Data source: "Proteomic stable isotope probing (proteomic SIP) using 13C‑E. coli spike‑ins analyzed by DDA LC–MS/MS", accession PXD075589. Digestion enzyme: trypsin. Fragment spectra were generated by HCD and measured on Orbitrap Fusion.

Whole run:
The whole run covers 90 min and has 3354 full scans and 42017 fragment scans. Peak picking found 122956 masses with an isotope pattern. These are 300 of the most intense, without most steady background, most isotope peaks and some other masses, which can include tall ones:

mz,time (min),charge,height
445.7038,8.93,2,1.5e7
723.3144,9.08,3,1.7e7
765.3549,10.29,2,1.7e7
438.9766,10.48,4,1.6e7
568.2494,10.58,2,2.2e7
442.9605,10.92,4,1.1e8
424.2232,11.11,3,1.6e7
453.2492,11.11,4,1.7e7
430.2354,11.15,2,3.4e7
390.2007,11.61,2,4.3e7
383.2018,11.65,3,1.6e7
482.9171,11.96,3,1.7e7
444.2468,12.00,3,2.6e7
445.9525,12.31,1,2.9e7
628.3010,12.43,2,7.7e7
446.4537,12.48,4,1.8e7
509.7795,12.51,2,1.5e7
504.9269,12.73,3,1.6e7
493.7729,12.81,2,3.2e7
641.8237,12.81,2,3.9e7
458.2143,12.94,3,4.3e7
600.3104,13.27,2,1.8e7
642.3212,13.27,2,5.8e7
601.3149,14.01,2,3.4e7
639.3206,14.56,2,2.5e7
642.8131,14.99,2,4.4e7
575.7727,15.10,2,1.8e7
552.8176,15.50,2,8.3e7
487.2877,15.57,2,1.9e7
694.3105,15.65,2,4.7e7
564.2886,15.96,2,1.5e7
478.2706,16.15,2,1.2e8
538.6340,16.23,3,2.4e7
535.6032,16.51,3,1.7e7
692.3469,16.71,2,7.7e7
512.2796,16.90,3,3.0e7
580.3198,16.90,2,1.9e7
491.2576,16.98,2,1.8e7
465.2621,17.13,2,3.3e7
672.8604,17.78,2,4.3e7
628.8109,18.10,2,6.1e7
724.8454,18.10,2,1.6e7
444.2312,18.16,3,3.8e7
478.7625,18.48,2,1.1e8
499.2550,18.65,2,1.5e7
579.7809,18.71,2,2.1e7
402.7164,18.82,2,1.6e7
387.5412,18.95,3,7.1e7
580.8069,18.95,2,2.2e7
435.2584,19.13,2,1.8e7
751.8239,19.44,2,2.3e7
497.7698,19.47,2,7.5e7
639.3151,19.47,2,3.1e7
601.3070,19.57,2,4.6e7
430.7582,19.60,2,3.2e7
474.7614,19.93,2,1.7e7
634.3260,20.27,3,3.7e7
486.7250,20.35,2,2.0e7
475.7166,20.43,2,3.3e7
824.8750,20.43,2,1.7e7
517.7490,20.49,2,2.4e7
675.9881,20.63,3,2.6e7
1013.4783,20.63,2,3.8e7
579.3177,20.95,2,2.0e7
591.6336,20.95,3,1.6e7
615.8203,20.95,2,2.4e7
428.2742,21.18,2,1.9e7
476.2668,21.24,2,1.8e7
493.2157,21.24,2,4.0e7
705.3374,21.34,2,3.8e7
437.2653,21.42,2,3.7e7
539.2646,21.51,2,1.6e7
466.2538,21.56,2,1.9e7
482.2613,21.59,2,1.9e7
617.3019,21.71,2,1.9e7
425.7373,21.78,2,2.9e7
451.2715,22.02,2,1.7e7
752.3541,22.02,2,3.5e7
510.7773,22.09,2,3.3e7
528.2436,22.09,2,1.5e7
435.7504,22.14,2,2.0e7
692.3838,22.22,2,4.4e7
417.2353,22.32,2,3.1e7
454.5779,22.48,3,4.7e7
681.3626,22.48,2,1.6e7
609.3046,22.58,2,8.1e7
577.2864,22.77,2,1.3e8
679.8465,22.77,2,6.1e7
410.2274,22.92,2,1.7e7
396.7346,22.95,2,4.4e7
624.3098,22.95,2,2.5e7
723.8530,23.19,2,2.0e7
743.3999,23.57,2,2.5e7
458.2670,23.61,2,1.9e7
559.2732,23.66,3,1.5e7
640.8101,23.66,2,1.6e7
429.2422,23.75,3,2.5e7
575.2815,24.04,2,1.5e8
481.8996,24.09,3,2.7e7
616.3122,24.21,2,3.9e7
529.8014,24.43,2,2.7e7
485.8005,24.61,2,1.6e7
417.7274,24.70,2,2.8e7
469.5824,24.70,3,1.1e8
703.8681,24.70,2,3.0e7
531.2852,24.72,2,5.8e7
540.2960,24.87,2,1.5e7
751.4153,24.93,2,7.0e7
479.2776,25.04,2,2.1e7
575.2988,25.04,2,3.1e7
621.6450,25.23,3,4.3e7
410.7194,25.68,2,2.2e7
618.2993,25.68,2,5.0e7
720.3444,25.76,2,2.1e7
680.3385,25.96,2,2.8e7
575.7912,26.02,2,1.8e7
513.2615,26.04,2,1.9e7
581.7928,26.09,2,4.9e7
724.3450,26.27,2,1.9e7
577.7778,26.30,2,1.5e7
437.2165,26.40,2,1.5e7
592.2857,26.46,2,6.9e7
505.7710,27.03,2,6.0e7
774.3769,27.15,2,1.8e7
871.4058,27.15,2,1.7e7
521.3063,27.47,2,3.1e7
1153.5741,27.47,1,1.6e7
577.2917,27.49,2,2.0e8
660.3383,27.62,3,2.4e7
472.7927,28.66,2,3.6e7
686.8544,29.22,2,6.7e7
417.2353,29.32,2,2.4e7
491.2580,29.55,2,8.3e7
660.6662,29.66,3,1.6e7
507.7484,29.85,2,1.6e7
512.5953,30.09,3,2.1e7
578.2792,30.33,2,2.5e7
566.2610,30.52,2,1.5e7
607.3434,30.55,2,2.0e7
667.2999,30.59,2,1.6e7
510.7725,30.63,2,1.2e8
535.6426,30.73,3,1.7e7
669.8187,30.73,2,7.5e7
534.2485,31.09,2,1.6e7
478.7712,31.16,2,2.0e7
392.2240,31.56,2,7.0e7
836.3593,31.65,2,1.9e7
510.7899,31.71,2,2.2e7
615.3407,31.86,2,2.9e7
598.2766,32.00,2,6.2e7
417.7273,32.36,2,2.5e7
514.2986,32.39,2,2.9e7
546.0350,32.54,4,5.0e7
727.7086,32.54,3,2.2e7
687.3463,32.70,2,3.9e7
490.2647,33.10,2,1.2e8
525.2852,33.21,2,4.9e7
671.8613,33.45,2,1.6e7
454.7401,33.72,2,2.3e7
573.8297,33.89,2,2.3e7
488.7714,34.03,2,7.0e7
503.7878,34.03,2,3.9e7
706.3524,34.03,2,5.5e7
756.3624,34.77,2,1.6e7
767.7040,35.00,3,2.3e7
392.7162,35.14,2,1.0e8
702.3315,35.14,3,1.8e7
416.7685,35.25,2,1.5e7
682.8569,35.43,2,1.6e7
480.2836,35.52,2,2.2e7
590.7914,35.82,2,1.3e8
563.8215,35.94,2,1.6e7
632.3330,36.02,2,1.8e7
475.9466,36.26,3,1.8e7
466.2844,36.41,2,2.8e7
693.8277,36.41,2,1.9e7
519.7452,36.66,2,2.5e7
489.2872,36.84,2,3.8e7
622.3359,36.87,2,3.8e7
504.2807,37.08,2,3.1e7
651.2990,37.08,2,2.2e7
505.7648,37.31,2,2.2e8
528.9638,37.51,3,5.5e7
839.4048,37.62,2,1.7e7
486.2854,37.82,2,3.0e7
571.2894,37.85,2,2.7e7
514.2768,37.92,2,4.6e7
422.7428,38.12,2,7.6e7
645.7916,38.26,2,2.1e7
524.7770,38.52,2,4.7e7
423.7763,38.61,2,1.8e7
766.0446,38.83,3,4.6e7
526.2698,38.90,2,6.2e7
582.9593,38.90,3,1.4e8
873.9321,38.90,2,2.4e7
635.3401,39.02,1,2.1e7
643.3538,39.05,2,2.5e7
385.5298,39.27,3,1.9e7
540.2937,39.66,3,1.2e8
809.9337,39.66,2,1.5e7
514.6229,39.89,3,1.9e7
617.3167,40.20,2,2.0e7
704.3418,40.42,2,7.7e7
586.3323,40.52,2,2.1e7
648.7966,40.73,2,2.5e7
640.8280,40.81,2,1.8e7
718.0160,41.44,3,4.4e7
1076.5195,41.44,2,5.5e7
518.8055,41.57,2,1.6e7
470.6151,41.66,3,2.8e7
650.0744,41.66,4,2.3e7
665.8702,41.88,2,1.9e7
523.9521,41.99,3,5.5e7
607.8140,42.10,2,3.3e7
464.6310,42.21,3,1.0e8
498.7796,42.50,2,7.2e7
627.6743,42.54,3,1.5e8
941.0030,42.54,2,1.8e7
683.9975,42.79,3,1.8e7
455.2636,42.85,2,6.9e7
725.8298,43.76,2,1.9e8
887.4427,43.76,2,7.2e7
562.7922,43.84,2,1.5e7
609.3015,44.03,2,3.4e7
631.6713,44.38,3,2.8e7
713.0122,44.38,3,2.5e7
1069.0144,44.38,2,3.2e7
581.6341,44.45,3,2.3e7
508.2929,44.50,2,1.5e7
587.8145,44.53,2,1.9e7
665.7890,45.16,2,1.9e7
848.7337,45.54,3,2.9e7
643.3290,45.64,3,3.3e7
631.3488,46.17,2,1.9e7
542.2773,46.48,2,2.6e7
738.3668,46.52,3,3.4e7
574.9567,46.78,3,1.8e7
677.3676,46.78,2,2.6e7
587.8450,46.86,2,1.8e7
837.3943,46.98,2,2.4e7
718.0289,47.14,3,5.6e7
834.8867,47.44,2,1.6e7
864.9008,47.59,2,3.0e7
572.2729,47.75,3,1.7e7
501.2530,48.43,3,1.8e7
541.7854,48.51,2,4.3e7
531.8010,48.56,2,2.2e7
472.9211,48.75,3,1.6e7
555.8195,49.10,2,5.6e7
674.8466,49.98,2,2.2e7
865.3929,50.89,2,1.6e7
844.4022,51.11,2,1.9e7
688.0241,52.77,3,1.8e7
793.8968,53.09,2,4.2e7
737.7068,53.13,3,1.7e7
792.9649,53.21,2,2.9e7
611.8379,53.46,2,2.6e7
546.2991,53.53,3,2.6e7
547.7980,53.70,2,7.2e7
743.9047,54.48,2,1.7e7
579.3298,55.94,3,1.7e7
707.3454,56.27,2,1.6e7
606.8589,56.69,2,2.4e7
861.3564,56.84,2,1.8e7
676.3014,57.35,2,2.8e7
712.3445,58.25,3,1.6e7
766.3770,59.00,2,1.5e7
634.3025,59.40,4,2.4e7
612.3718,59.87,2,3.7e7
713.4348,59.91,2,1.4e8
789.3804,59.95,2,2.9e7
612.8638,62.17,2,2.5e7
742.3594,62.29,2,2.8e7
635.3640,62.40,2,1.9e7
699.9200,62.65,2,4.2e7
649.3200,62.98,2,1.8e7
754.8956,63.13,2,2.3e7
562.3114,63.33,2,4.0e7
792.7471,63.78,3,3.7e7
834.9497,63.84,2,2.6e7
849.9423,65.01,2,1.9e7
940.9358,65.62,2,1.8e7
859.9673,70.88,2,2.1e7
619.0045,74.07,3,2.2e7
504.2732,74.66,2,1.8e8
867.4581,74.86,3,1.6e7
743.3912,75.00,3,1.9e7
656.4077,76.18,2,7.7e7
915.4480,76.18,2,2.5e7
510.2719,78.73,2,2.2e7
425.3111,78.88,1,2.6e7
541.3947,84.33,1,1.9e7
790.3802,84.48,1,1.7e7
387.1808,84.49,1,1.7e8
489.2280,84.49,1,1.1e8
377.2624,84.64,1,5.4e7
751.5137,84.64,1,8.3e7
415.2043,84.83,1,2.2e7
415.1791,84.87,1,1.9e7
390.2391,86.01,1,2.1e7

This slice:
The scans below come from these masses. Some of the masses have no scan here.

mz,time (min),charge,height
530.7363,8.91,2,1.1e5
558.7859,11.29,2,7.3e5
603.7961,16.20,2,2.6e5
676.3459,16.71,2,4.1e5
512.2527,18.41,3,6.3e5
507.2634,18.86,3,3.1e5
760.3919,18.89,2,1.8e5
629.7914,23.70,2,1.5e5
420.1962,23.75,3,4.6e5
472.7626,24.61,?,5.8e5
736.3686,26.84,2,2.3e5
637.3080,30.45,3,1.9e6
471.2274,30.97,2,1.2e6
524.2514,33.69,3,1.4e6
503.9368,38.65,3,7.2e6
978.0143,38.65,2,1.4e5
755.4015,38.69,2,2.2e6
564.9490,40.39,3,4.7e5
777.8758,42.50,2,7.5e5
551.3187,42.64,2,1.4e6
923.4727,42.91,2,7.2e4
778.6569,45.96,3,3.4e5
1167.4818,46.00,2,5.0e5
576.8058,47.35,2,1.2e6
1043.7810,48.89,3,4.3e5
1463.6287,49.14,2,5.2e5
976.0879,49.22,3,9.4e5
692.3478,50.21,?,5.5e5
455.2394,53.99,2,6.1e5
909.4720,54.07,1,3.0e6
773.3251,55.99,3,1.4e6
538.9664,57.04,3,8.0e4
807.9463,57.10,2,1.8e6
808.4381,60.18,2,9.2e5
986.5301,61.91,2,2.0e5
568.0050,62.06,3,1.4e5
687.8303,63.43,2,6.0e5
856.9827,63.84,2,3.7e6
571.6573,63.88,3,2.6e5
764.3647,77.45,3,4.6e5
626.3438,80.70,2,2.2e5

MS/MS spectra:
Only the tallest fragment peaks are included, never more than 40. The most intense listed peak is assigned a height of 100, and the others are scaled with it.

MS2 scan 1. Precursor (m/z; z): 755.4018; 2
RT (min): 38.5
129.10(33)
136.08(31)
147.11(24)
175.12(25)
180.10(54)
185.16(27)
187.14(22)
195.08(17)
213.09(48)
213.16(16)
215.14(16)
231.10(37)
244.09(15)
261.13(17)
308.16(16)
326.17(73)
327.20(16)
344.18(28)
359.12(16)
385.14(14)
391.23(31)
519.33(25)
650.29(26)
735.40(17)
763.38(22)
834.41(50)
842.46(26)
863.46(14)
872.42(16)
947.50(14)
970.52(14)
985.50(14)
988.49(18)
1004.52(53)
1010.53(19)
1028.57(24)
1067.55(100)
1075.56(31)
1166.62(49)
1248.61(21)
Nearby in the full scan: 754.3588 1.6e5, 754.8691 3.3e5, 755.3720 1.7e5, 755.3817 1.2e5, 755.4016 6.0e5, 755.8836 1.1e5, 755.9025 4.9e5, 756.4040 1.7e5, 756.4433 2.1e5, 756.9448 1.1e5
Matched peaks: 147.11 y1 +K, 391.23 y3 +PF, 519.33 y4 +K, 735.40 y6 +TD, 863.46 y7 +Q, 1010.53 y8 +F, 1067.55 y9 +G, 1166.62 y10 +V, 231.10 b2 +ET, 344.18 b3 +I, 129.10 y1-18, 213.09 b2-18, 326.17 b3-18, 185.16 internal-IV-28, 187.14 internal-TI-28, 213.16 internal-IV, 215.14 internal-TI
Candidate: ETIVGFQTDKPFK
P(correct): 99%

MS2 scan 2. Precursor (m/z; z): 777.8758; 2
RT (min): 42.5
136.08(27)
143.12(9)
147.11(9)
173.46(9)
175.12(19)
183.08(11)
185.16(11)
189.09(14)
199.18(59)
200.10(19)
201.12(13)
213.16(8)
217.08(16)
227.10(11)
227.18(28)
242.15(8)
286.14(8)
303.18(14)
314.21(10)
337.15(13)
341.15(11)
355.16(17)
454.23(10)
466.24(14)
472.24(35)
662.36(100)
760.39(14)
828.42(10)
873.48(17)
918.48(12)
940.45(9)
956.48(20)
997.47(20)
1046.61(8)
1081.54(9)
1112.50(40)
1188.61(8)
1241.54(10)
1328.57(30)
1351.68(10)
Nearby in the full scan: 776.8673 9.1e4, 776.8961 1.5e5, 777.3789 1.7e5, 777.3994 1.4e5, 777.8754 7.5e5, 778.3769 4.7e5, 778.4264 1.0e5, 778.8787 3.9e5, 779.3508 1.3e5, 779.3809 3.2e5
Matched peaks: -
Candidate: unassigned

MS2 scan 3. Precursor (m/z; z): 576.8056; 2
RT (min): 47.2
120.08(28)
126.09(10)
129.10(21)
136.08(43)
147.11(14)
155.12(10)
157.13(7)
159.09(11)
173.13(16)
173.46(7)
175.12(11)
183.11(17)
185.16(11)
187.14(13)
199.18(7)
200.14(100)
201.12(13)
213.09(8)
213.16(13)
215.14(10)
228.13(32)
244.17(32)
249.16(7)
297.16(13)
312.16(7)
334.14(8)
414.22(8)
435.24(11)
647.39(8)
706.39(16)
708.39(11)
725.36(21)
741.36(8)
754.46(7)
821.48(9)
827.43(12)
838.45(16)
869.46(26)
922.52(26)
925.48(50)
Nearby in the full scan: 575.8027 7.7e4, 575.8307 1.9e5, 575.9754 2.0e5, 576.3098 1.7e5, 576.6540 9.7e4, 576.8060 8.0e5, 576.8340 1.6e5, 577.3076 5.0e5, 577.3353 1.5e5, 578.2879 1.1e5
Matched peaks: 147.11 y1 +K, 244.17 y2 +P, 725.36 y6, 838.45 y7 +L, 925.48 y8 +S, 228.13 b2 +NI, 129.10 y1-18, 297.16 b3-18, 200.14 a2, 173.13 internal-IS-28, 183.11 internal-IS-18, 201.12 internal-IS, 120.08 immonium F, 136.08 immonium Y
Candidate: NISLGYNFPK
P(correct): 99%

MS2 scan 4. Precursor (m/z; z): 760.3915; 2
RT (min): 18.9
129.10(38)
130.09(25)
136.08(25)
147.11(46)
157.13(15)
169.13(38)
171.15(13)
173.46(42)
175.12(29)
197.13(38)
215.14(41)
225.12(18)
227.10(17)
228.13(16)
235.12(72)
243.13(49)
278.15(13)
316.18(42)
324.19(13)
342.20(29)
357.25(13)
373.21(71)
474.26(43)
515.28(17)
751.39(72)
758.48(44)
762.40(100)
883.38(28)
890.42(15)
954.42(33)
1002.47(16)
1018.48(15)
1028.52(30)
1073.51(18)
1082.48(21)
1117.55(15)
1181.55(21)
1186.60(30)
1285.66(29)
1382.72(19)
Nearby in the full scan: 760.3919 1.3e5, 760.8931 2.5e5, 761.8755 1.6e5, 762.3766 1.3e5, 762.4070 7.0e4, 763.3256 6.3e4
Matched peaks: 147.11 y1 +K, 373.21 y3 +PE, 474.26 y4 +T, 1002.47 y9, 1073.51 y10 +A, 1186.60 y11 +I, 1285.66 y12 +V, 1382.72 y13 +P, 235.12 b2 +HP, 129.10 y1-18, 130.09 y1-17, 316.18 b3-18, 1028.52 b10-18, 751.39 precursor-18^2+, 169.13 internal-PV-28, 197.13 internal-PV, 227.10 internal-PE, 228.13 internal-NI
Candidate: HPVIAEGNIDTPEK
P(correct): 99%

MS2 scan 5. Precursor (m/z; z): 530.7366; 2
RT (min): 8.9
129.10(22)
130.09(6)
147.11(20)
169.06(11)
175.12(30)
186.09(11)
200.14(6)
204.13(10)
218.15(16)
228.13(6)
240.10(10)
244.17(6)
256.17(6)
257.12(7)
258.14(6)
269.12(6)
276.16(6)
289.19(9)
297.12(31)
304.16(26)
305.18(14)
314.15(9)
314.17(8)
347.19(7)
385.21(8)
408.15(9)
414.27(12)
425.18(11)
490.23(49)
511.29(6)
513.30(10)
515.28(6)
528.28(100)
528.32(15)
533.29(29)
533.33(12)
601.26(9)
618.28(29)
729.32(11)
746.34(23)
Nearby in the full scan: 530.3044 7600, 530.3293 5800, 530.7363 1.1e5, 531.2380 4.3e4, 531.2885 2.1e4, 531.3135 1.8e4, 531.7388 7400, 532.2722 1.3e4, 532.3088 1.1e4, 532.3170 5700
Matched peaks: 175.12 y1 +R, 304.16 y2 +E, 490.23 y4 +GE, 618.28 y5 +Q, 746.34 y6 +Q, 601.26 y5-17, 729.32 y6-17, 169.06 b2-18, 297.12 b3-18, 425.18 b4-18, 314.15 internal-GQQ
Candidate: EGQQQGEER
P(correct): 99%

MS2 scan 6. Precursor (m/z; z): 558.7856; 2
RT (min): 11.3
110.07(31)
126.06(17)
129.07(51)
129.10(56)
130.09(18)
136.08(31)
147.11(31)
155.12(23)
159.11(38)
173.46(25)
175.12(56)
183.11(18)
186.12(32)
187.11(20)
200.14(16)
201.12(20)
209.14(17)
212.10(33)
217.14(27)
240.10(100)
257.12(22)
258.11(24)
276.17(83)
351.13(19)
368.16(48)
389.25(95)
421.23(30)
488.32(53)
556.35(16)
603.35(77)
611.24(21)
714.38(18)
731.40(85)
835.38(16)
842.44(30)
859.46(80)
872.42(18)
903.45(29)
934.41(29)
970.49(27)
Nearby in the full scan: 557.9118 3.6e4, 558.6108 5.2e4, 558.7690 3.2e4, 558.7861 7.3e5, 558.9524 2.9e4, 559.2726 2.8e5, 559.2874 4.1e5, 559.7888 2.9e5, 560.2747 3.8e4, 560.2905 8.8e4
Matched peaks: 175.12 y1 +R, 276.17 y2 +T, 389.25 y3 +I, 488.32 y4 +V, 603.35 y5 +D, 731.40 y6 +Q, 859.46 y7 +Q, 258.11 b2 +EQ, 714.38 y6-17, 842.44 y7-17, 421.23 y7-18^2+, 240.10 b2-18, 368.16 b3-18, 611.24 b5-18, 257.12 internal-QQ
Candidate: EQQQDVITR
P(correct): 99%

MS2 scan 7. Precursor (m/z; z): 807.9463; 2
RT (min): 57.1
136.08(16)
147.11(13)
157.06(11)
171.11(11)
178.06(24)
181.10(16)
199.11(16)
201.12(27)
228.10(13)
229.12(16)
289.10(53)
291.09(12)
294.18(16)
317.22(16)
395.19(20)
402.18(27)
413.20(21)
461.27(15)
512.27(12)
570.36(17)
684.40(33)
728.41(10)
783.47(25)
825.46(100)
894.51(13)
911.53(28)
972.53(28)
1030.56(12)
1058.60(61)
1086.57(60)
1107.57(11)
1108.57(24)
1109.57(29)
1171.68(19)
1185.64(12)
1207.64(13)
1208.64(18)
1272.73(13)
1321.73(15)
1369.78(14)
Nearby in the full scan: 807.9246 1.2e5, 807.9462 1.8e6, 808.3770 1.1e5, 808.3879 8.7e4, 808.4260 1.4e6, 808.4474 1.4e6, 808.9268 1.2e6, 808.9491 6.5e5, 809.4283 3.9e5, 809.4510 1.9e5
Matched peaks: 147.11 y1 +K, 317.22 y3 +GL, 570.36 y6 +GPV, 684.40 y7 +N, 783.47 y8 +V, 911.53 y9 +Q, 1058.60 y10 +F, 1171.68 y11 +L, 1272.73 y12 +T, 1369.78 y13 +P, 894.51 y9-17, 157.06 b2-18, 228.10 b3-18
Candidate: SSAPTLFQVNGPVGLK
P(correct): 99%
Likely interfering peptide: DITTVNFPPALASGGR, charge 2, m/z 808.43; its peaks: 229.12 b2, 728.41 y8, 825.46 y9, 972.53 y10, 1086.57 y11, 1185.64 y12

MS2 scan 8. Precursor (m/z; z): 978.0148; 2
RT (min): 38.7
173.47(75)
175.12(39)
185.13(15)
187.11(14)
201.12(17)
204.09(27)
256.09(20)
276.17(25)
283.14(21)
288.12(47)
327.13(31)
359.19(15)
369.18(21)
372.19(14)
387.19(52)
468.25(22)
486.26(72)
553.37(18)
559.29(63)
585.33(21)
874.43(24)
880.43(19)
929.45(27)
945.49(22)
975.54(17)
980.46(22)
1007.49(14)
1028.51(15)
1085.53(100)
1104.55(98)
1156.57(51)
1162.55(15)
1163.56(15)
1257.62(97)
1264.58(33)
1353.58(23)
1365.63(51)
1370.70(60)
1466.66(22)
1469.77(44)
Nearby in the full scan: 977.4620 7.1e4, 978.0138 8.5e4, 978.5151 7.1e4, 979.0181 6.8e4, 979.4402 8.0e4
Matched peaks: 175.12 y1 +R, 276.17 y2 +T, 559.29 y5 +PGE, 929.45 y8 +NQQ, 1028.51 y9 +V, 1085.53 y10 +G, 1156.57 y11 +A, 1257.62 y12 +T, 1370.70 y13 +I, 1469.77 y14 +V, 288.12 b3 +TAD, 387.19 b4 +V, 486.26 b5 +V, 585.33 b6 +V, 369.18 b4-18, 468.25 b5-18, 359.19 a4, 283.14 internal-QPG
Candidate: TADVVVITAGVNQQPGETR
P(correct): 99%

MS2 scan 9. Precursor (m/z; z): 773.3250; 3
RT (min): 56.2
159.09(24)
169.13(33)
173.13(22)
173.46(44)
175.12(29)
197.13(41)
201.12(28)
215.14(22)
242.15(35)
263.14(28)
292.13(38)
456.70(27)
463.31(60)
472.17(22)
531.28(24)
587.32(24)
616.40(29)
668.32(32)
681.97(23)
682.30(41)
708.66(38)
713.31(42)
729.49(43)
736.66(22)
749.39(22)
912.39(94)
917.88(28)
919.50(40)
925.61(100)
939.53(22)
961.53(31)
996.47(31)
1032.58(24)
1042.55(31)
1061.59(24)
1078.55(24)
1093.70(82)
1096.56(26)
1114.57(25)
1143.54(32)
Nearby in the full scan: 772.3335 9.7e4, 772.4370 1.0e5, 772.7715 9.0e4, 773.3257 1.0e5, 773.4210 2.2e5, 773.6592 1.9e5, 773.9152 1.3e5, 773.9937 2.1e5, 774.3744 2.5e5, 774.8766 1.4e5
Matched peaks: 175.12 y1 +R, 912.39 y7, 456.70 y7^2+, 713.31 y13^2+, 159.09 immonium W
Candidate: NWDAAFGMPGASSNPC[Carbamidomethyl]SETYR
P(correct): 60%

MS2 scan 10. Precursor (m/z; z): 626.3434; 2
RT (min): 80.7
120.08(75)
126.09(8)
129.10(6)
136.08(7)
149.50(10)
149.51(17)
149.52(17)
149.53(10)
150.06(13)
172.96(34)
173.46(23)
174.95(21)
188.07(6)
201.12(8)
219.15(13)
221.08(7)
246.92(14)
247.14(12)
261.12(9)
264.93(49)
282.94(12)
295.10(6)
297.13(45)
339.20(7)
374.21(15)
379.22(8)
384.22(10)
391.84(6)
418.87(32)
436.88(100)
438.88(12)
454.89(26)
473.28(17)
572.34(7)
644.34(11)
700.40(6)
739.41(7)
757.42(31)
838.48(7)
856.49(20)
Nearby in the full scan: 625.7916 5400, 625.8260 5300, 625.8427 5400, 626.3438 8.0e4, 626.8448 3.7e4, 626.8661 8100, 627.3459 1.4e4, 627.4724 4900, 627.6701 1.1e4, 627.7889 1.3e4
Matched peaks: 150.06 y1 +M, 297.13 y2 +F, 384.22 b4, 644.34 b6 +PY, 757.42 b7 +I, 856.49 b8 +V, 739.41 b7-18, 838.48 b8-18, 374.21 internal-PYI, 473.28 internal-VPYI, 572.34 internal-PYIVV, 120.08 immonium F, 136.08 immonium Y
Candidate: QVGVPYIVVFM
P(correct): 99%

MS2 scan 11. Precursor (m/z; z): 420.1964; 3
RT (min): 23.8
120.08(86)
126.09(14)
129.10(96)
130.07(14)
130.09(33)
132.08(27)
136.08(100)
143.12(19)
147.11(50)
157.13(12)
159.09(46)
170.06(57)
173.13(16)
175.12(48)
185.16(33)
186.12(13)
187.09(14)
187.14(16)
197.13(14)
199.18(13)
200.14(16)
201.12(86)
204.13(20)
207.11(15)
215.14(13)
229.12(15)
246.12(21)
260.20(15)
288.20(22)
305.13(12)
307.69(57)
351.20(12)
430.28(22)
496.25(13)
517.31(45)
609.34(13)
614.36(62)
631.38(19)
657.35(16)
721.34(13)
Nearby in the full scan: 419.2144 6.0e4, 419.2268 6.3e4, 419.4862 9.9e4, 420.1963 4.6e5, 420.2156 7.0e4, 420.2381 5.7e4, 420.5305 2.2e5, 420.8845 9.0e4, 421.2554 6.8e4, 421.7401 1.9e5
Matched peaks: 147.11 y1 +K, 204.13 y2 +G, 351.20 y3 +F, 129.10 y1-18, 130.09 y1-17, 186.12 y2-18, 120.08 immonium F, 136.08 immonium Y, 159.09 immonium W
Candidate: WYADDKEFGK
P(correct): 90%

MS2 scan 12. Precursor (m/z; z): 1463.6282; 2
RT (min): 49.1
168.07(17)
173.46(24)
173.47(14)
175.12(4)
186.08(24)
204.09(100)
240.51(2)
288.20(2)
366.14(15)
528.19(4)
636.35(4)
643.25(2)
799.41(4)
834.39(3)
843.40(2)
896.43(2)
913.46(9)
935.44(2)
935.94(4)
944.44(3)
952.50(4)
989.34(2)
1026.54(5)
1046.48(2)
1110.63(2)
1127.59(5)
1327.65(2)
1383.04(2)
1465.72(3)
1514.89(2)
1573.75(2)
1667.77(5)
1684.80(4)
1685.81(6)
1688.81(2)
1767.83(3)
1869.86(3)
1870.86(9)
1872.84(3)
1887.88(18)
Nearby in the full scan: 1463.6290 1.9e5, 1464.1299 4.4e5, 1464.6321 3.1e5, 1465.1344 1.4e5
Matched peaks: 175.12 y1 +R, 288.20 y2 +L, 636.35 y5 +SNF, 799.41 y6 +Y, 913.46 y7 +N, 1026.54 y8 +I, 1127.59 y9 +T, 896.43 y7-17, 168.07 ox HexNAc-2H2O, 186.08 ox HexNAc-H2O, 204.09 ox HexNAc, 366.14 ox HexHexNAc, 528.19 ox Hex2HexNAc, 944.44 Y1^2+, 1684.80 Y0, 1887.88 Y1, 1685.81 Y0 M+1
Candidate: QADNETINYSNFLR with an N-glycan of about 1241 Da, composition not settled
P(correct): 90%

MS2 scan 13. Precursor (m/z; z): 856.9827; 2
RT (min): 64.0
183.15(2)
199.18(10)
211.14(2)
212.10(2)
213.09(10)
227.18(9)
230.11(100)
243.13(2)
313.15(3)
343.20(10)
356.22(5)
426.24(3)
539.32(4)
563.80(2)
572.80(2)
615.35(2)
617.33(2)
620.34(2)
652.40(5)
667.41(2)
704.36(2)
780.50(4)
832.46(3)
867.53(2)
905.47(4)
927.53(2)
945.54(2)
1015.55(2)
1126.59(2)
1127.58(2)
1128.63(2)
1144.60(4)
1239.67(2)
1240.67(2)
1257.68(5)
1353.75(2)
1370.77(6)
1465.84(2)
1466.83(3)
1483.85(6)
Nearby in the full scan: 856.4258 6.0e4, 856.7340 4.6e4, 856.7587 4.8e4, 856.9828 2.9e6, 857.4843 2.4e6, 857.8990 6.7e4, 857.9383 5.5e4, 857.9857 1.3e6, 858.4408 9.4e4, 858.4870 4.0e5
Matched peaks: 230.11 y2 +PN, 343.20 y3 +L, 227.18 b2 +IL, 356.22 b3 +E, 617.33 b5 +FN, 704.36 b6 +S, 832.46 b7 +K, 1144.60 b10 +PNT, 572.80 b10^2+, 1257.68 b11 +L, 1370.77 b12 +L, 1483.85 b13 +L, 212.10 y2-18, 213.09 y2-17, 652.40 y6-18, 1126.59 b10-18, 1127.58 b10-17, 563.80 b10-18^2+, 1239.67 b11-18, 1240.67 b11-17, 620.34 b11-18^2+, 1353.75 b12-17, 1465.84 b13-18, 1466.83 b13-17, 199.18 a2, 183.15 internal-LP-28, 211.14 internal-LP, 243.13 internal-LE, 313.15 internal-PNT, 426.24 internal-PNTL, 539.32 internal-PNTLL
Candidate: ILEFNSKPNTLLLPN
P(correct): 99%

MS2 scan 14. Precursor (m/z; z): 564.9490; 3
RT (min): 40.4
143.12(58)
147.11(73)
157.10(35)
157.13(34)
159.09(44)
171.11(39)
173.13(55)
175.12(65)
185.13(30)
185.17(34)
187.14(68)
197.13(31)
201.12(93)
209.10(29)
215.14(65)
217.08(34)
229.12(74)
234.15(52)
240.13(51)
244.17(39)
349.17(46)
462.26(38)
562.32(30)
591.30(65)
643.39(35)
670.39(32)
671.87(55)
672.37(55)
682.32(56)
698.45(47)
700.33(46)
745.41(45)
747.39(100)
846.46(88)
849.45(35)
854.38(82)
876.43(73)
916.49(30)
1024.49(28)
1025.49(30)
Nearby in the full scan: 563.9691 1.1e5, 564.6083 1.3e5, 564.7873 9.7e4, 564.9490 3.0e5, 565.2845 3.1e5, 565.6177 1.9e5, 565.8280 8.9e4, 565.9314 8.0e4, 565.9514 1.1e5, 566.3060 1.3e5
Matched peaks: 147.11 y1 +K, 234.15 y2 +S, 349.17 y3 +D, 462.26 y4 +I, 591.30 y5 +E, 747.39 y7 +GV, 876.43 y8 +E, 700.33 b6-18, 217.08 a2
Candidate: EDKPFTVEGVEIDSK
P(correct): 99%

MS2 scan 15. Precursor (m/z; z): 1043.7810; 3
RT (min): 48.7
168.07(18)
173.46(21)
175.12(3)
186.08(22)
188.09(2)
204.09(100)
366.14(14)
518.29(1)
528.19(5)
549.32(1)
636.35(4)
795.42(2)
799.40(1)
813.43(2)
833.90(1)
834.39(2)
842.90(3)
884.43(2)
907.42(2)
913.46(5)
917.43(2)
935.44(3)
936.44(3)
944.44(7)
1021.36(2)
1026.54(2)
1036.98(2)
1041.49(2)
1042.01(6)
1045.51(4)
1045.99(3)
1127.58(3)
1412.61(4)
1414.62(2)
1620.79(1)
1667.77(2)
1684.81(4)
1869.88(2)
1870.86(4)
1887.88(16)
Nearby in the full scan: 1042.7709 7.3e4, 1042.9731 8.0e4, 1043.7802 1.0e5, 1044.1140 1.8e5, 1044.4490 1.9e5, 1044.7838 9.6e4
Matched peaks: 175.12 y1 +R, 549.32 y4 +NFL, 636.35 y5 +S, 799.40 y6 +Y, 913.46 y7 +N, 1026.54 y8 +I, 1127.58 y9 +T, 168.07 ox HexNAc-2H2O, 186.08 ox HexNAc-H2O, 204.09 ox HexNAc, 366.14 ox HexHexNAc, 528.19 ox Hex2HexNAc, 842.90 Y0^2+, 944.44 Y1^2+, 1045.99 Y2^2+, 1684.81 Y0, 1887.88 Y1
Candidate: QADNETINYSNFLR plus an N-glycan near 1445 Da; its composition is open
P(correct): 90%

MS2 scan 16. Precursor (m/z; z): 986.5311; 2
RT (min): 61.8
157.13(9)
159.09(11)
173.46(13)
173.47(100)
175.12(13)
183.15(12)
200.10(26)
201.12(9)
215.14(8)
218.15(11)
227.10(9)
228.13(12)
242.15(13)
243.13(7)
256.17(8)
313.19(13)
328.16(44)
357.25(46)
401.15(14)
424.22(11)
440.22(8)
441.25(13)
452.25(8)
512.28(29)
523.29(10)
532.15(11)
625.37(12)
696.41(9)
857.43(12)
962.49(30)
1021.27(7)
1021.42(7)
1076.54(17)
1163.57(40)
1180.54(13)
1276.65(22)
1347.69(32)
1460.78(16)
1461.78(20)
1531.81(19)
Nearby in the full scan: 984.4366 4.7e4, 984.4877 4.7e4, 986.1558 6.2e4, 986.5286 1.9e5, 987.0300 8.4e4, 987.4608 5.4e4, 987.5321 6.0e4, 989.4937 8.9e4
Matched peaks: 218.15 y2 +AK, 452.25 y4 +SF, 523.29 y5 +A, 962.49 y9, 1076.54 y10 +N, 1163.57 y11 +S, 1276.65 y12 +L, 1347.69 y13 +A, 1460.78 y14 +I, 1531.81 y15 +A, 200.10 b2 +AQ, 328.16 b3 +Q, 441.25 b4 +I, 512.28 b5 +A, 625.37 b6 +I, 696.41 b7 +A, 201.12 y2-17, 424.22 b4-17, 227.10 internal-PE, 242.15 internal-QI, 256.17 internal-AIA, 313.19 internal-QIA, 440.22 internal-PENV, 1461.78 y14 M+1
Candidate: AQQIAIALSNPENVASFAK
P(correct): 99%

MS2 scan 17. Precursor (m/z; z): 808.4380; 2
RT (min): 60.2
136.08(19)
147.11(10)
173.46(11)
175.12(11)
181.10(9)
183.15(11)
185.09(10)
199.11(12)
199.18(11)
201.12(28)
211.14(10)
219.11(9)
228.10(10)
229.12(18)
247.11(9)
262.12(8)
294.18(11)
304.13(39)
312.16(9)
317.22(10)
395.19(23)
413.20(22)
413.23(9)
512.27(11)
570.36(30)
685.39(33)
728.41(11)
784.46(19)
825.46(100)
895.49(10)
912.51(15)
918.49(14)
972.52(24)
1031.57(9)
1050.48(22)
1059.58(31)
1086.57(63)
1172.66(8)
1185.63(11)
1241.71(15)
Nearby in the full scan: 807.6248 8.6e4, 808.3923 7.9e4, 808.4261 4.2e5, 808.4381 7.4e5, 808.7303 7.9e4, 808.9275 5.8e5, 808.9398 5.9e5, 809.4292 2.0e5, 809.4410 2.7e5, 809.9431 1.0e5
Compared with scan 7, the neutral mass is about 0.98 Da heavier. Shared peaks include scan 7's y1, y3 and y6. Shifted by that mass: that scan's y7 to 685.39, y8 to 784.46, y9 to 912.51, y10 to 1059.58, y11 to 1172.66.
Matched peaks: 147.11 y1 +K, 317.22 y3 +GL, 570.36 y6 +GPV, 685.39 y7 +N[Deamidated], 784.46 y8 +V, 912.51 y9 +Q, 1059.58 y10 +F, 1172.66 y11 +L, 895.49 y9-17, 228.10 b3-18
Candidate: SSAPTLFQVN[Deamidated]GPVGLK
P(correct): 99%

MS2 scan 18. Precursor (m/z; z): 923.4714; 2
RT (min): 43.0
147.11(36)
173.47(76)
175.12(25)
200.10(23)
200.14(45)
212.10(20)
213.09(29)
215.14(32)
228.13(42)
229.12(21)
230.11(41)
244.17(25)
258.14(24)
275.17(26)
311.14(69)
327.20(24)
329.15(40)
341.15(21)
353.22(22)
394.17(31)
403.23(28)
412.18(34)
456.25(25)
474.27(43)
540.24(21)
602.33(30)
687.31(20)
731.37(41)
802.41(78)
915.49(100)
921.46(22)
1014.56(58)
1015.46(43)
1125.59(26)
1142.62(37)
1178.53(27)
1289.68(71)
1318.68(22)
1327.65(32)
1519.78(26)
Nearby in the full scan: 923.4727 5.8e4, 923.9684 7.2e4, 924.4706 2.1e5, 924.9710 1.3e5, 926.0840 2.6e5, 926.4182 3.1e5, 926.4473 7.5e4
Matched peaks: 147.11 y1 +K, 244.17 y2 +P, 1318.68 y13, 802.41 y16^2+ +GVE, 1142.62 y11-18, 215.14 a2
Candidate: EIGVETGGSNVQFAVNPK
P(correct): 30%

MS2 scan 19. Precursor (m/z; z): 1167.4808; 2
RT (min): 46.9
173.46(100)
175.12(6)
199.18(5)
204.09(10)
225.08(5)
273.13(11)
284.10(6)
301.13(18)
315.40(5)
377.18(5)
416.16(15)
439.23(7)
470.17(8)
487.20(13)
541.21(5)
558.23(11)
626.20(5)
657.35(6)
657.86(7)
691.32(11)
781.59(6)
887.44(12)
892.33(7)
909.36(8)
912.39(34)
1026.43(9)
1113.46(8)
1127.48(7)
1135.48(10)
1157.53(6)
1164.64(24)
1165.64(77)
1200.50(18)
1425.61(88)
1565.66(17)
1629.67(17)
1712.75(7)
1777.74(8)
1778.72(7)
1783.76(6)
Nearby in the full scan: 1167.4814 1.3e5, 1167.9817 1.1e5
Matched peaks: 175.12 y1 +R, 439.23 y3 +TY, 912.39 y7, 1026.43 y8 +N, 1113.46 y9 +S, 1200.50 y10 +S, 1425.61 y13 +PGA, 1629.67 y15 +GM[Oxidation], 301.13 b2 +NW, 416.16 b3 +D, 487.20 b4 +A, 558.23 b5 +A, 909.36 b8 +FGM[Oxidation], 1565.66 y15-64, 1783.76 y17-64, 284.10 b2-17, 470.17 b4-17, 541.21 b5-17, 892.33 b8-17, 273.13 a2, 1135.48 precursor-64^2+
Candidate: NWDAAFGM[Oxidation]PGASSNPC[Carbamidomethyl]SETYR
P(correct): 99%

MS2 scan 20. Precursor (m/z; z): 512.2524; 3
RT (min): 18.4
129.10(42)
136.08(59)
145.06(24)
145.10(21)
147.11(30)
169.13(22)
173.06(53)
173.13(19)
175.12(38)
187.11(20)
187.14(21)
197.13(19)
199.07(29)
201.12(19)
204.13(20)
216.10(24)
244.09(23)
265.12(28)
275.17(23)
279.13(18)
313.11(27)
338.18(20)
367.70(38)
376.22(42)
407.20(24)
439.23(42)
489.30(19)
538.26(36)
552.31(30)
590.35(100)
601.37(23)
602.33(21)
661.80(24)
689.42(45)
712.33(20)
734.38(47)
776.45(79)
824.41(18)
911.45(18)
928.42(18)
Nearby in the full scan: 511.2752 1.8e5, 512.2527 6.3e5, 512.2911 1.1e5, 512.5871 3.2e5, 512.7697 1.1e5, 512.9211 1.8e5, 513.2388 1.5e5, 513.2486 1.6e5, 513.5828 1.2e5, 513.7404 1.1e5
Matched peaks: 175.12 y1 +R, 338.18 y2 +Y, 439.23 y3 +T, 552.31 y4 +L, 145.10 a2, 136.08 immonium Y
Candidate: TAAHC[Carbamidomethyl]INTNLTYR
P(correct): 80%

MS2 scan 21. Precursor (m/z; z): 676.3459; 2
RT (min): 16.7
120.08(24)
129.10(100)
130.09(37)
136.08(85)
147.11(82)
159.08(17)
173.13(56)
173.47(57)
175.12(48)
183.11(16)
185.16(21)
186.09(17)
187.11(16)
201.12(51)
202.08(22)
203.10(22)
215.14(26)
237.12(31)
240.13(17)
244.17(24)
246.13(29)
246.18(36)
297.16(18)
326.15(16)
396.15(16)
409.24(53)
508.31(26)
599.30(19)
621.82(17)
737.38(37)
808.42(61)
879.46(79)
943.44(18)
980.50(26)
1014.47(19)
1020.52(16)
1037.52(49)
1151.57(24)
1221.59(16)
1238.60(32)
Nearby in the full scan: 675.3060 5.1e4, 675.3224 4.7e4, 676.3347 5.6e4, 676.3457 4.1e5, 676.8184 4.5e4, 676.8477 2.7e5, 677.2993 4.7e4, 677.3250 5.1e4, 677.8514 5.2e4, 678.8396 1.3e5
Matched peaks: -
Candidate: unknown

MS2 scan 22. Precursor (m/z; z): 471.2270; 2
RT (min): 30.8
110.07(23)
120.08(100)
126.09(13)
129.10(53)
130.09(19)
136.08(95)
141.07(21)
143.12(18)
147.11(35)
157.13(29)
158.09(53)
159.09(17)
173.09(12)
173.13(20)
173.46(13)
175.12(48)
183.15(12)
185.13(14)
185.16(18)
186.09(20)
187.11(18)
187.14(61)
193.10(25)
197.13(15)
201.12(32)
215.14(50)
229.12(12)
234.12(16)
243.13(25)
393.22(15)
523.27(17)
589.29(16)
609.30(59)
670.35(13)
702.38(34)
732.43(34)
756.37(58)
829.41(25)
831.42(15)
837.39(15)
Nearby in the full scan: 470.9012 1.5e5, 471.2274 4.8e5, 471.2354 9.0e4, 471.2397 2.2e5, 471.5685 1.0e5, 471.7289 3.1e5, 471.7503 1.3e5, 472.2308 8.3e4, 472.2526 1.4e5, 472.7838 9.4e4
Matched peaks: 175.12 y1 +R, 393.22 y3 +AF, 609.30 y5 +SE, 756.37 y6 +F, 186.09 b2 +NA, 158.09 a2, 120.08 immonium F
Candidate: NAFSEAFR
P(correct): 99%

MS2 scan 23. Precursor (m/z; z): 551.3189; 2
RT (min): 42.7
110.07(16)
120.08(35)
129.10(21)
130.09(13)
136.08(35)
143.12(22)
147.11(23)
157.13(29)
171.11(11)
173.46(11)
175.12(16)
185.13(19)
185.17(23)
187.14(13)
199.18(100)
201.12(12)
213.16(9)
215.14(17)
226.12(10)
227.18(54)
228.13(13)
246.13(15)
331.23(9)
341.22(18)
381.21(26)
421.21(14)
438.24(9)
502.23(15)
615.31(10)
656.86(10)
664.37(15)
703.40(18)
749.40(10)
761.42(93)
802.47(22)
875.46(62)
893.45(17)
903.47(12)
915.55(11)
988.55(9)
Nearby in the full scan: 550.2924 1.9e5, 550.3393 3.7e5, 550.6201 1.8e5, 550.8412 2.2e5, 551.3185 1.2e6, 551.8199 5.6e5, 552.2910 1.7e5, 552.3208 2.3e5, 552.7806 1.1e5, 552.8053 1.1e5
Matched peaks: 147.11 y1 +K, 331.23 y3 +AI, 664.37 y6 +GFE, 761.42 y7 +P, 381.21 y7^2+, 875.46 y8 +N, 438.24 y8^2+, 988.55 y9 +L, 227.18 b2 +LL, 341.22 b3 +N, 129.10 y1-18, 130.09 y1-17, 199.18 a2, 157.13 internal-AI-28, 185.13 internal-AI, 228.13 internal-LN, 502.23 internal-PGFEA, 615.31 internal-PGFEAI, 120.08 immonium F
Candidate: LLNPGFEAIK
P(correct): 99%

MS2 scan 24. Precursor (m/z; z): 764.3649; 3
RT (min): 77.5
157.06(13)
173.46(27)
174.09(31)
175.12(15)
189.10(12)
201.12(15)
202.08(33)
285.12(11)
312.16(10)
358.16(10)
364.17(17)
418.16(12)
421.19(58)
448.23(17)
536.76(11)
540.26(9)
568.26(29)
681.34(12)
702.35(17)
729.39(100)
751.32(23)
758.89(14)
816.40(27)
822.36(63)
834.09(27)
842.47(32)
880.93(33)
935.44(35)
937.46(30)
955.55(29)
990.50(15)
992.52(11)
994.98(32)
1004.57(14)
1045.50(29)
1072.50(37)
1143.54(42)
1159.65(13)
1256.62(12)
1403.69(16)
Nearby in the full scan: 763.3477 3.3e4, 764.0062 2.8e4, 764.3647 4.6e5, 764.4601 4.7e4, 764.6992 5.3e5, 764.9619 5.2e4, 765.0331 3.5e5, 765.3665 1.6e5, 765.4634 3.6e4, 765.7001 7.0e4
Matched peaks: 175.12 y1 +R, 189.10 y3^2+ +MA, 448.23 y4 +A, 751.32 y7 +GMD, 822.36 y8 +A, 935.44 y9 +I, 1072.50 y10 +H, 536.76 y10^2+, 1143.54 y11 +A, 1256.62 y12 +I, 1403.69 y13 +F, 702.35 y13^2+, 758.89 y14^2+ +I, 816.40 y15^2+ +D, 880.93 y16^2+ +E, 937.46 y17^2+ +L, 994.98 y18^2+ +D, 1045.50 y19^2+ +T, 202.08 b2 +NS, 418.16 b4 +TD, 285.12 b3-18, 174.09 a2, 358.16 internal-DLE
Candidate: NSTDLEDIFIAHIAGMDAMAR
P(correct): 99%

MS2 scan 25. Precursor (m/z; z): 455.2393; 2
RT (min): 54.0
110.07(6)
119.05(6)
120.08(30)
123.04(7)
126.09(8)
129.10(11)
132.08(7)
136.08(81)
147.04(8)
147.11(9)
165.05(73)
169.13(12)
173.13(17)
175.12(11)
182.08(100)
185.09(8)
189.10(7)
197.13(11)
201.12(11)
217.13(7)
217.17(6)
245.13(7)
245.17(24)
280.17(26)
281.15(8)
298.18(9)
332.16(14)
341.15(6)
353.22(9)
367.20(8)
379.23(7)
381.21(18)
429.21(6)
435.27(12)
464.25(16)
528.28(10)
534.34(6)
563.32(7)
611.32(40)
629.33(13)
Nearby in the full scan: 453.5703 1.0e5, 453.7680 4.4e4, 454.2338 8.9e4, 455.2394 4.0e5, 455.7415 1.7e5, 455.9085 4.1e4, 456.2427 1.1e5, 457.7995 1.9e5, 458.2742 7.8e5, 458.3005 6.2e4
Matched peaks: 182.08 y1 +Y, 281.15 y2 +V, 245.13 b2 +FP, 332.16 b3 +S, 429.21 b4 +P, 528.28 b5 +V, 629.33 b6 +T, 611.32 b6-18, 217.13 a2, 169.13 internal-PV-28, 173.13 internal-VT-28, 185.09 internal-PS, 197.13 internal-PV, 201.12 internal-VT, 280.17 internal-PVT-18, 298.18 internal-PVT, 381.21 internal-PSPV, 120.08 immonium F, 136.08 immonium Y
Candidate: FPSPVTVY
P(correct): 99%

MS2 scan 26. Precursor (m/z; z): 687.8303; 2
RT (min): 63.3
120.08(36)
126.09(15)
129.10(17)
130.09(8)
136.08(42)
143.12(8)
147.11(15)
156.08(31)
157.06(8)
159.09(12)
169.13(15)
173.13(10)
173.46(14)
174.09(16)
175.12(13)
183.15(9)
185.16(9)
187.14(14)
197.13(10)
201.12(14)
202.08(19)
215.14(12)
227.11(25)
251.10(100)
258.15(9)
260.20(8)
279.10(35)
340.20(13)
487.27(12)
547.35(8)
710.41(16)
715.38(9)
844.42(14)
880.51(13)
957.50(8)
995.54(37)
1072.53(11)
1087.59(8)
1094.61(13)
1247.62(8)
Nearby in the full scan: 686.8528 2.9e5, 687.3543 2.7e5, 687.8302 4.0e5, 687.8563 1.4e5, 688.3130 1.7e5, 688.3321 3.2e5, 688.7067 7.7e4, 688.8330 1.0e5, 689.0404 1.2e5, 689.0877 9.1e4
Against scan 24, the neutral mass is about 916.43 Da lighter. Shared peaks include that scan's b2. Shifted by that mass: scan 24's y10 to 156.08 (y1 here), y11 to 227.11 (y2 here), y12 to 340.20 (y3 here), y13 to 487.27 (y4 here).
Matched peaks: 156.08 y1 +H, 227.11 y2 +A, 340.20 y3 +I, 487.27 y4 +F, 715.38 y6 +DI, 844.42 y7 +E, 957.50 y8 +L, 1072.53 y9 +D, 202.08 b2 +NS, 174.09 a2, 120.08 immonium F
Candidate: NSTDLEDIFIAH
P(correct): 99%

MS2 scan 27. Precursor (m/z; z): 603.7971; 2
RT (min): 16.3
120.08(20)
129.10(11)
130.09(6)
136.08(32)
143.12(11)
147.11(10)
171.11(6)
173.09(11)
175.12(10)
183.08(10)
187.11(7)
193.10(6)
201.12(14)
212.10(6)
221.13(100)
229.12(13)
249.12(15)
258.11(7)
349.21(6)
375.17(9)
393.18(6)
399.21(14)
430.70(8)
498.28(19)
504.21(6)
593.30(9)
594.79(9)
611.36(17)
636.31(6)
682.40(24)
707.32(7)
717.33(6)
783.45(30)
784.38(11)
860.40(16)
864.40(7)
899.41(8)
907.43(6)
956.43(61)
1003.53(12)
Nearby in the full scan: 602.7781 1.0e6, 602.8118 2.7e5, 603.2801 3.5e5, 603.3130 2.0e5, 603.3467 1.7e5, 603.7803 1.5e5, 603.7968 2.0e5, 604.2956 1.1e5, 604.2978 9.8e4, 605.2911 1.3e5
Matched peaks: 175.12 y1 +R, 717.33 y6, 864.40 y7 +F, 212.10 b2-18, 594.79 precursor-18^2+, 120.08 immonium F
Candidate: QTLFENQNGR
P(correct): 75%

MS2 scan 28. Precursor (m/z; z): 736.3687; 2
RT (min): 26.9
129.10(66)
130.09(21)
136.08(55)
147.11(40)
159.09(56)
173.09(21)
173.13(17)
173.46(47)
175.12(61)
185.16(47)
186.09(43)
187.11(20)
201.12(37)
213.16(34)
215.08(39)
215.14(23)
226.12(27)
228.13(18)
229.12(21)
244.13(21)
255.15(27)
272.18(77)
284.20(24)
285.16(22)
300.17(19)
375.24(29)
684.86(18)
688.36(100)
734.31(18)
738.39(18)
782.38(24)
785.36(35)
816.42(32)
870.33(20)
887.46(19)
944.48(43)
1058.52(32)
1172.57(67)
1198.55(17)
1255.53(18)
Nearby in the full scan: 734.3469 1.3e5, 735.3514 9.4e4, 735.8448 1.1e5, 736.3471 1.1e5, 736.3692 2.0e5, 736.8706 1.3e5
Matched peaks: 175.12 y1 +R, 375.24 y3 +TV, 688.36 y6 +PTD, 816.42 y7 +Q, 887.46 y8 +A, 944.48 y9 +G, 1058.52 y10 +N, 1172.57 y11 +N, 300.17 b2 +WL, 1198.55 b11, 272.18 a2, 173.13 internal-TV-28, 201.12 internal-TV, 226.12 internal-QP, 228.13 internal-LN, 159.09 immonium W
Candidate: WLNNGAQPTDTVR
P(correct): 99%

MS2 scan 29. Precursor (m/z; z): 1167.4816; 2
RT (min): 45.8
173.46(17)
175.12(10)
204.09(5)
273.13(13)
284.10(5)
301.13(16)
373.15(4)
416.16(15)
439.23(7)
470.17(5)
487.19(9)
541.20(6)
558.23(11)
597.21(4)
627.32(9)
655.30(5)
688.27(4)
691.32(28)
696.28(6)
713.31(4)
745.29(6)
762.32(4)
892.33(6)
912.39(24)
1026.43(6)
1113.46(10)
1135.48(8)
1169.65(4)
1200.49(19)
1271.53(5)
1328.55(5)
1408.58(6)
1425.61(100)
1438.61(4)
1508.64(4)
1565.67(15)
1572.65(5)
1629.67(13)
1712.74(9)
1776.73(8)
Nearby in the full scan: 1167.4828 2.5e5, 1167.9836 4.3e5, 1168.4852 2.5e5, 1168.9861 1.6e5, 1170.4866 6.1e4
The same precursor as scan 19. The peaks in common include scan 19's y1, y3, y7, y8, y9, y10, y13 and y15.
Matched peaks: 175.12 y1 +R, 439.23 y3 +TY, 655.30 y5 +SE, 912.39 y7 +PC[Carbamidomethyl], 1026.43 y8 +N, 1113.46 y9 +S, 1200.49 y10 +S, 1271.53 y11 +A, 1328.55 y12 +G, 1425.61 y13 +P, 713.31 y13^2+, 1572.65 y14 +M[Oxidation], 1629.67 y15 +G, 1776.73 y16 +F, 301.13 b2 +NW, 416.16 b3 +D, 487.19 b4 +A, 558.23 b5 +A, 762.32 b7 +FG, 1408.58 y13-17, 1508.64 y14-64, 1565.67 y15-64, 1712.74 y16-64, 284.10 b2-17, 470.17 b4-17, 541.20 b5-17, 688.27 b6-17, 745.29 b7-17, 892.33 b8-17, 273.13 a2, 1135.48 precursor-64^2+, 373.15 internal-WDA
Candidate: NWDAAFGM[Oxidation]PGASSNPC[Carbamidomethyl]SETYR
P(correct): 99%

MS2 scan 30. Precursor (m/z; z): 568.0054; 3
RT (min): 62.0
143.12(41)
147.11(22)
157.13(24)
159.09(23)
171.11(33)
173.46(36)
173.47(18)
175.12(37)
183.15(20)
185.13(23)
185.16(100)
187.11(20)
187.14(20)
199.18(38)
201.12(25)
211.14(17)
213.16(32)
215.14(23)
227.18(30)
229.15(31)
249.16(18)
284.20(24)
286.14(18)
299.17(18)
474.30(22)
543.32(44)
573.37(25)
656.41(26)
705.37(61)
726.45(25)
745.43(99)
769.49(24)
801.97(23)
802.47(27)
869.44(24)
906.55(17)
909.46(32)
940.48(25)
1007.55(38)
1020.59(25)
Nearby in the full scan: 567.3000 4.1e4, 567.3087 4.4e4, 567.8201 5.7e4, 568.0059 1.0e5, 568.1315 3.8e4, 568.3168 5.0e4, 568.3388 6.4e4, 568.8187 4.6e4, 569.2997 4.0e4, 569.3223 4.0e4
Matched peaks: 175.12 y1 +R, 543.32 y5, 656.41 y6 +I, 769.49 y7 +I, 906.55 y8 +H, 1020.59 y9 +N, 745.43 y14^2+, 801.97 y15^2+ +L, 213.16 b2 +VL, 185.16 a2, 286.14 internal-LGD, 299.17 internal-AIN, 802.47 y15^2+ M+1
Candidate: VLGDLAINHIIPVATR
P(correct): 99%

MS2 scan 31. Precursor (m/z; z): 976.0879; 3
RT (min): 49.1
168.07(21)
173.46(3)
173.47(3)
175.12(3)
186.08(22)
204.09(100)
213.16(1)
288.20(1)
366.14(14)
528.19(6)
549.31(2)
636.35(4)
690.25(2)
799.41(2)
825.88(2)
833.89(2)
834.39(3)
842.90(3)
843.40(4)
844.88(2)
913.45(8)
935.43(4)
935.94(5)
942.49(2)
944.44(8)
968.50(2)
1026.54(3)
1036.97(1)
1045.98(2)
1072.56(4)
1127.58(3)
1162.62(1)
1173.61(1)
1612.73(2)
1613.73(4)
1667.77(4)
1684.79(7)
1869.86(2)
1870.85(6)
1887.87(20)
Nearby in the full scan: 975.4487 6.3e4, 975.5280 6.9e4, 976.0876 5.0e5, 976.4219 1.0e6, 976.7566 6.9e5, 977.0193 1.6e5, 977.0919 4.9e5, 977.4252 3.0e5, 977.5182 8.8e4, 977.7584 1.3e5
Matched peaks: 175.12 y1 +R, 288.20 y2 +L, 549.31 y4 +NF, 636.35 y5 +S, 799.41 y6 +Y, 913.45 y7 +N, 1026.54 y8 +I, 1127.58 y9 +T, 168.07 ox HexNAc-2H2O, 186.08 ox HexNAc-H2O, 204.09 ox HexNAc, 366.14 ox HexHexNAc, 528.19 ox Hex2HexNAc, 842.90 Y0^2+, 944.44 Y1^2+, 1045.98 Y2^2+, 1684.79 Y0, 1887.87 Y1, 843.40 Y0^2+ M+1
Candidate: QADNETINYSNFLR carrying about 1241 Da of N-glycan of unsettled composition
P(correct): 90%

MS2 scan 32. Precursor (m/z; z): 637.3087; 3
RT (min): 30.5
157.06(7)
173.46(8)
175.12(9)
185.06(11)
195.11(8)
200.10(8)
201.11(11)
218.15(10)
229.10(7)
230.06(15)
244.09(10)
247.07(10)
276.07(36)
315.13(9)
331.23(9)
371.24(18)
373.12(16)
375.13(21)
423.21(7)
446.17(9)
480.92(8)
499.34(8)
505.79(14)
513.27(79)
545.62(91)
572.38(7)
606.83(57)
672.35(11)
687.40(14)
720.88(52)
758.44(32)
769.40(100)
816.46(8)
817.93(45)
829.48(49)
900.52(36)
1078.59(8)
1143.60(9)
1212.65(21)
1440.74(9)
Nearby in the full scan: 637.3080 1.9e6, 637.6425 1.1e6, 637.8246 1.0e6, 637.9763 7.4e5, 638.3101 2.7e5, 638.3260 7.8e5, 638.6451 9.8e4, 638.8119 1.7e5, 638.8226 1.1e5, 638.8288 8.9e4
Matched peaks: 175.12 y1 +R, 371.24 y3 +PV, 499.34 y4 +K, 1212.65 y11, 606.83 y11^2+, 672.35 y12^2+ +M, 1440.74 y13 +P, 720.88 y13^2+, 769.40 y14^2+ +P, 513.27 y14^3+, 817.93 y15^2+ +P, 545.62 y15^3+, 276.07 b2 +C[Carbamidomethyl]D, 373.12 b3 +P, 195.11 internal-PP, 201.11 internal-PM-28, 229.10 internal-PM, 423.21 internal-PPPM
Candidate: C[Carbamidomethyl]DPPPMPTC[Carbamidomethyl]ANGLKPVR
P(correct): 99%

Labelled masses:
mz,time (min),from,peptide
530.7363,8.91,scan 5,EGQQQGEER
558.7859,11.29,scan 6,EQQQDVITR
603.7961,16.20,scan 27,QTLFENQNGR (uncertain)
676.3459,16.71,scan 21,unknown
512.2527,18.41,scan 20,TAAHC[Carbamidomethyl]INTNLTYR (uncertain)
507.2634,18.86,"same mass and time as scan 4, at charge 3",HPVIAEGNIDTPEK
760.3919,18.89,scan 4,HPVIAEGNIDTPEK
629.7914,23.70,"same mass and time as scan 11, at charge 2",WYADDKEFGK
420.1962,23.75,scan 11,WYADDKEFGK
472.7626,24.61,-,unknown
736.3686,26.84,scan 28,WLNNGAQPTDTVR
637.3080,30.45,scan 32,C[Carbamidomethyl]DPPPMPTC[Carbamidomethyl]ANGLKPVR
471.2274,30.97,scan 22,NAFSEAFR
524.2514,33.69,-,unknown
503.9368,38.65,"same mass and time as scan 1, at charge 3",ETIVGFQTDKPFK
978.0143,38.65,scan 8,TADVVVITAGVNQQPGETR
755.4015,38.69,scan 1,ETIVGFQTDKPFK
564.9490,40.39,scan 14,EDKPFTVEGVEIDSK
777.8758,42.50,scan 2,unknown
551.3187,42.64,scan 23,LLNPGFEAIK
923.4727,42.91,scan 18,EIGVETGGSNVQFAVNPK (only a guess)
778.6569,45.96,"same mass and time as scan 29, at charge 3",NWDAAFGM[Oxidation]PGASSNPC[Carbamidomethyl]SETYR
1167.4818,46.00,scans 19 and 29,NWDAAFGM[Oxidation]PGASSNPC[Carbamidomethyl]SETYR
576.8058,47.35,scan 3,NISLGYNFPK
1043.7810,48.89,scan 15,QADNETINYSNFLR carrying about 1445 Da of N-glycan of unsettled composition
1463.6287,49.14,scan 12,"QADNETINYSNFLR, glycosylated (about 1241 Da of glycan, composition uncertain)"
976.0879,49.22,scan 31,QADNETINYSNFLR carrying about 1241 Da of N-glycan of unsettled composition
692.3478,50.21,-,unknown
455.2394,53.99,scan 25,FPSPVTVY
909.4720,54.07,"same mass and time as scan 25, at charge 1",FPSPVTVY
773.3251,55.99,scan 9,NWDAAFGMPGASSNPC[Carbamidomethyl]SETYR (uncertain)
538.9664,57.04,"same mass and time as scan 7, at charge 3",SSAPTLFQVNGPVGLK
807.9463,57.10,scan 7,SSAPTLFQVNGPVGLK
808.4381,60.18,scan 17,SSAPTLFQVN[Deamidated]GPVGLK
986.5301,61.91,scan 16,AQQIAIALSNPENVASFAK
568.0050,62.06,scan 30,VLGDLAINHIIPVATR
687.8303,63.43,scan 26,NSTDLEDIFIAH
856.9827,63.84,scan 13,ILEFNSKPNTLLLPN
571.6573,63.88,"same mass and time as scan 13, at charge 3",ILEFNSKPNTLLLPN
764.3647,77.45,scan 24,NSTDLEDIFIAHIAGMDAMAR
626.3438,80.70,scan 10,QVGVPYIVVFM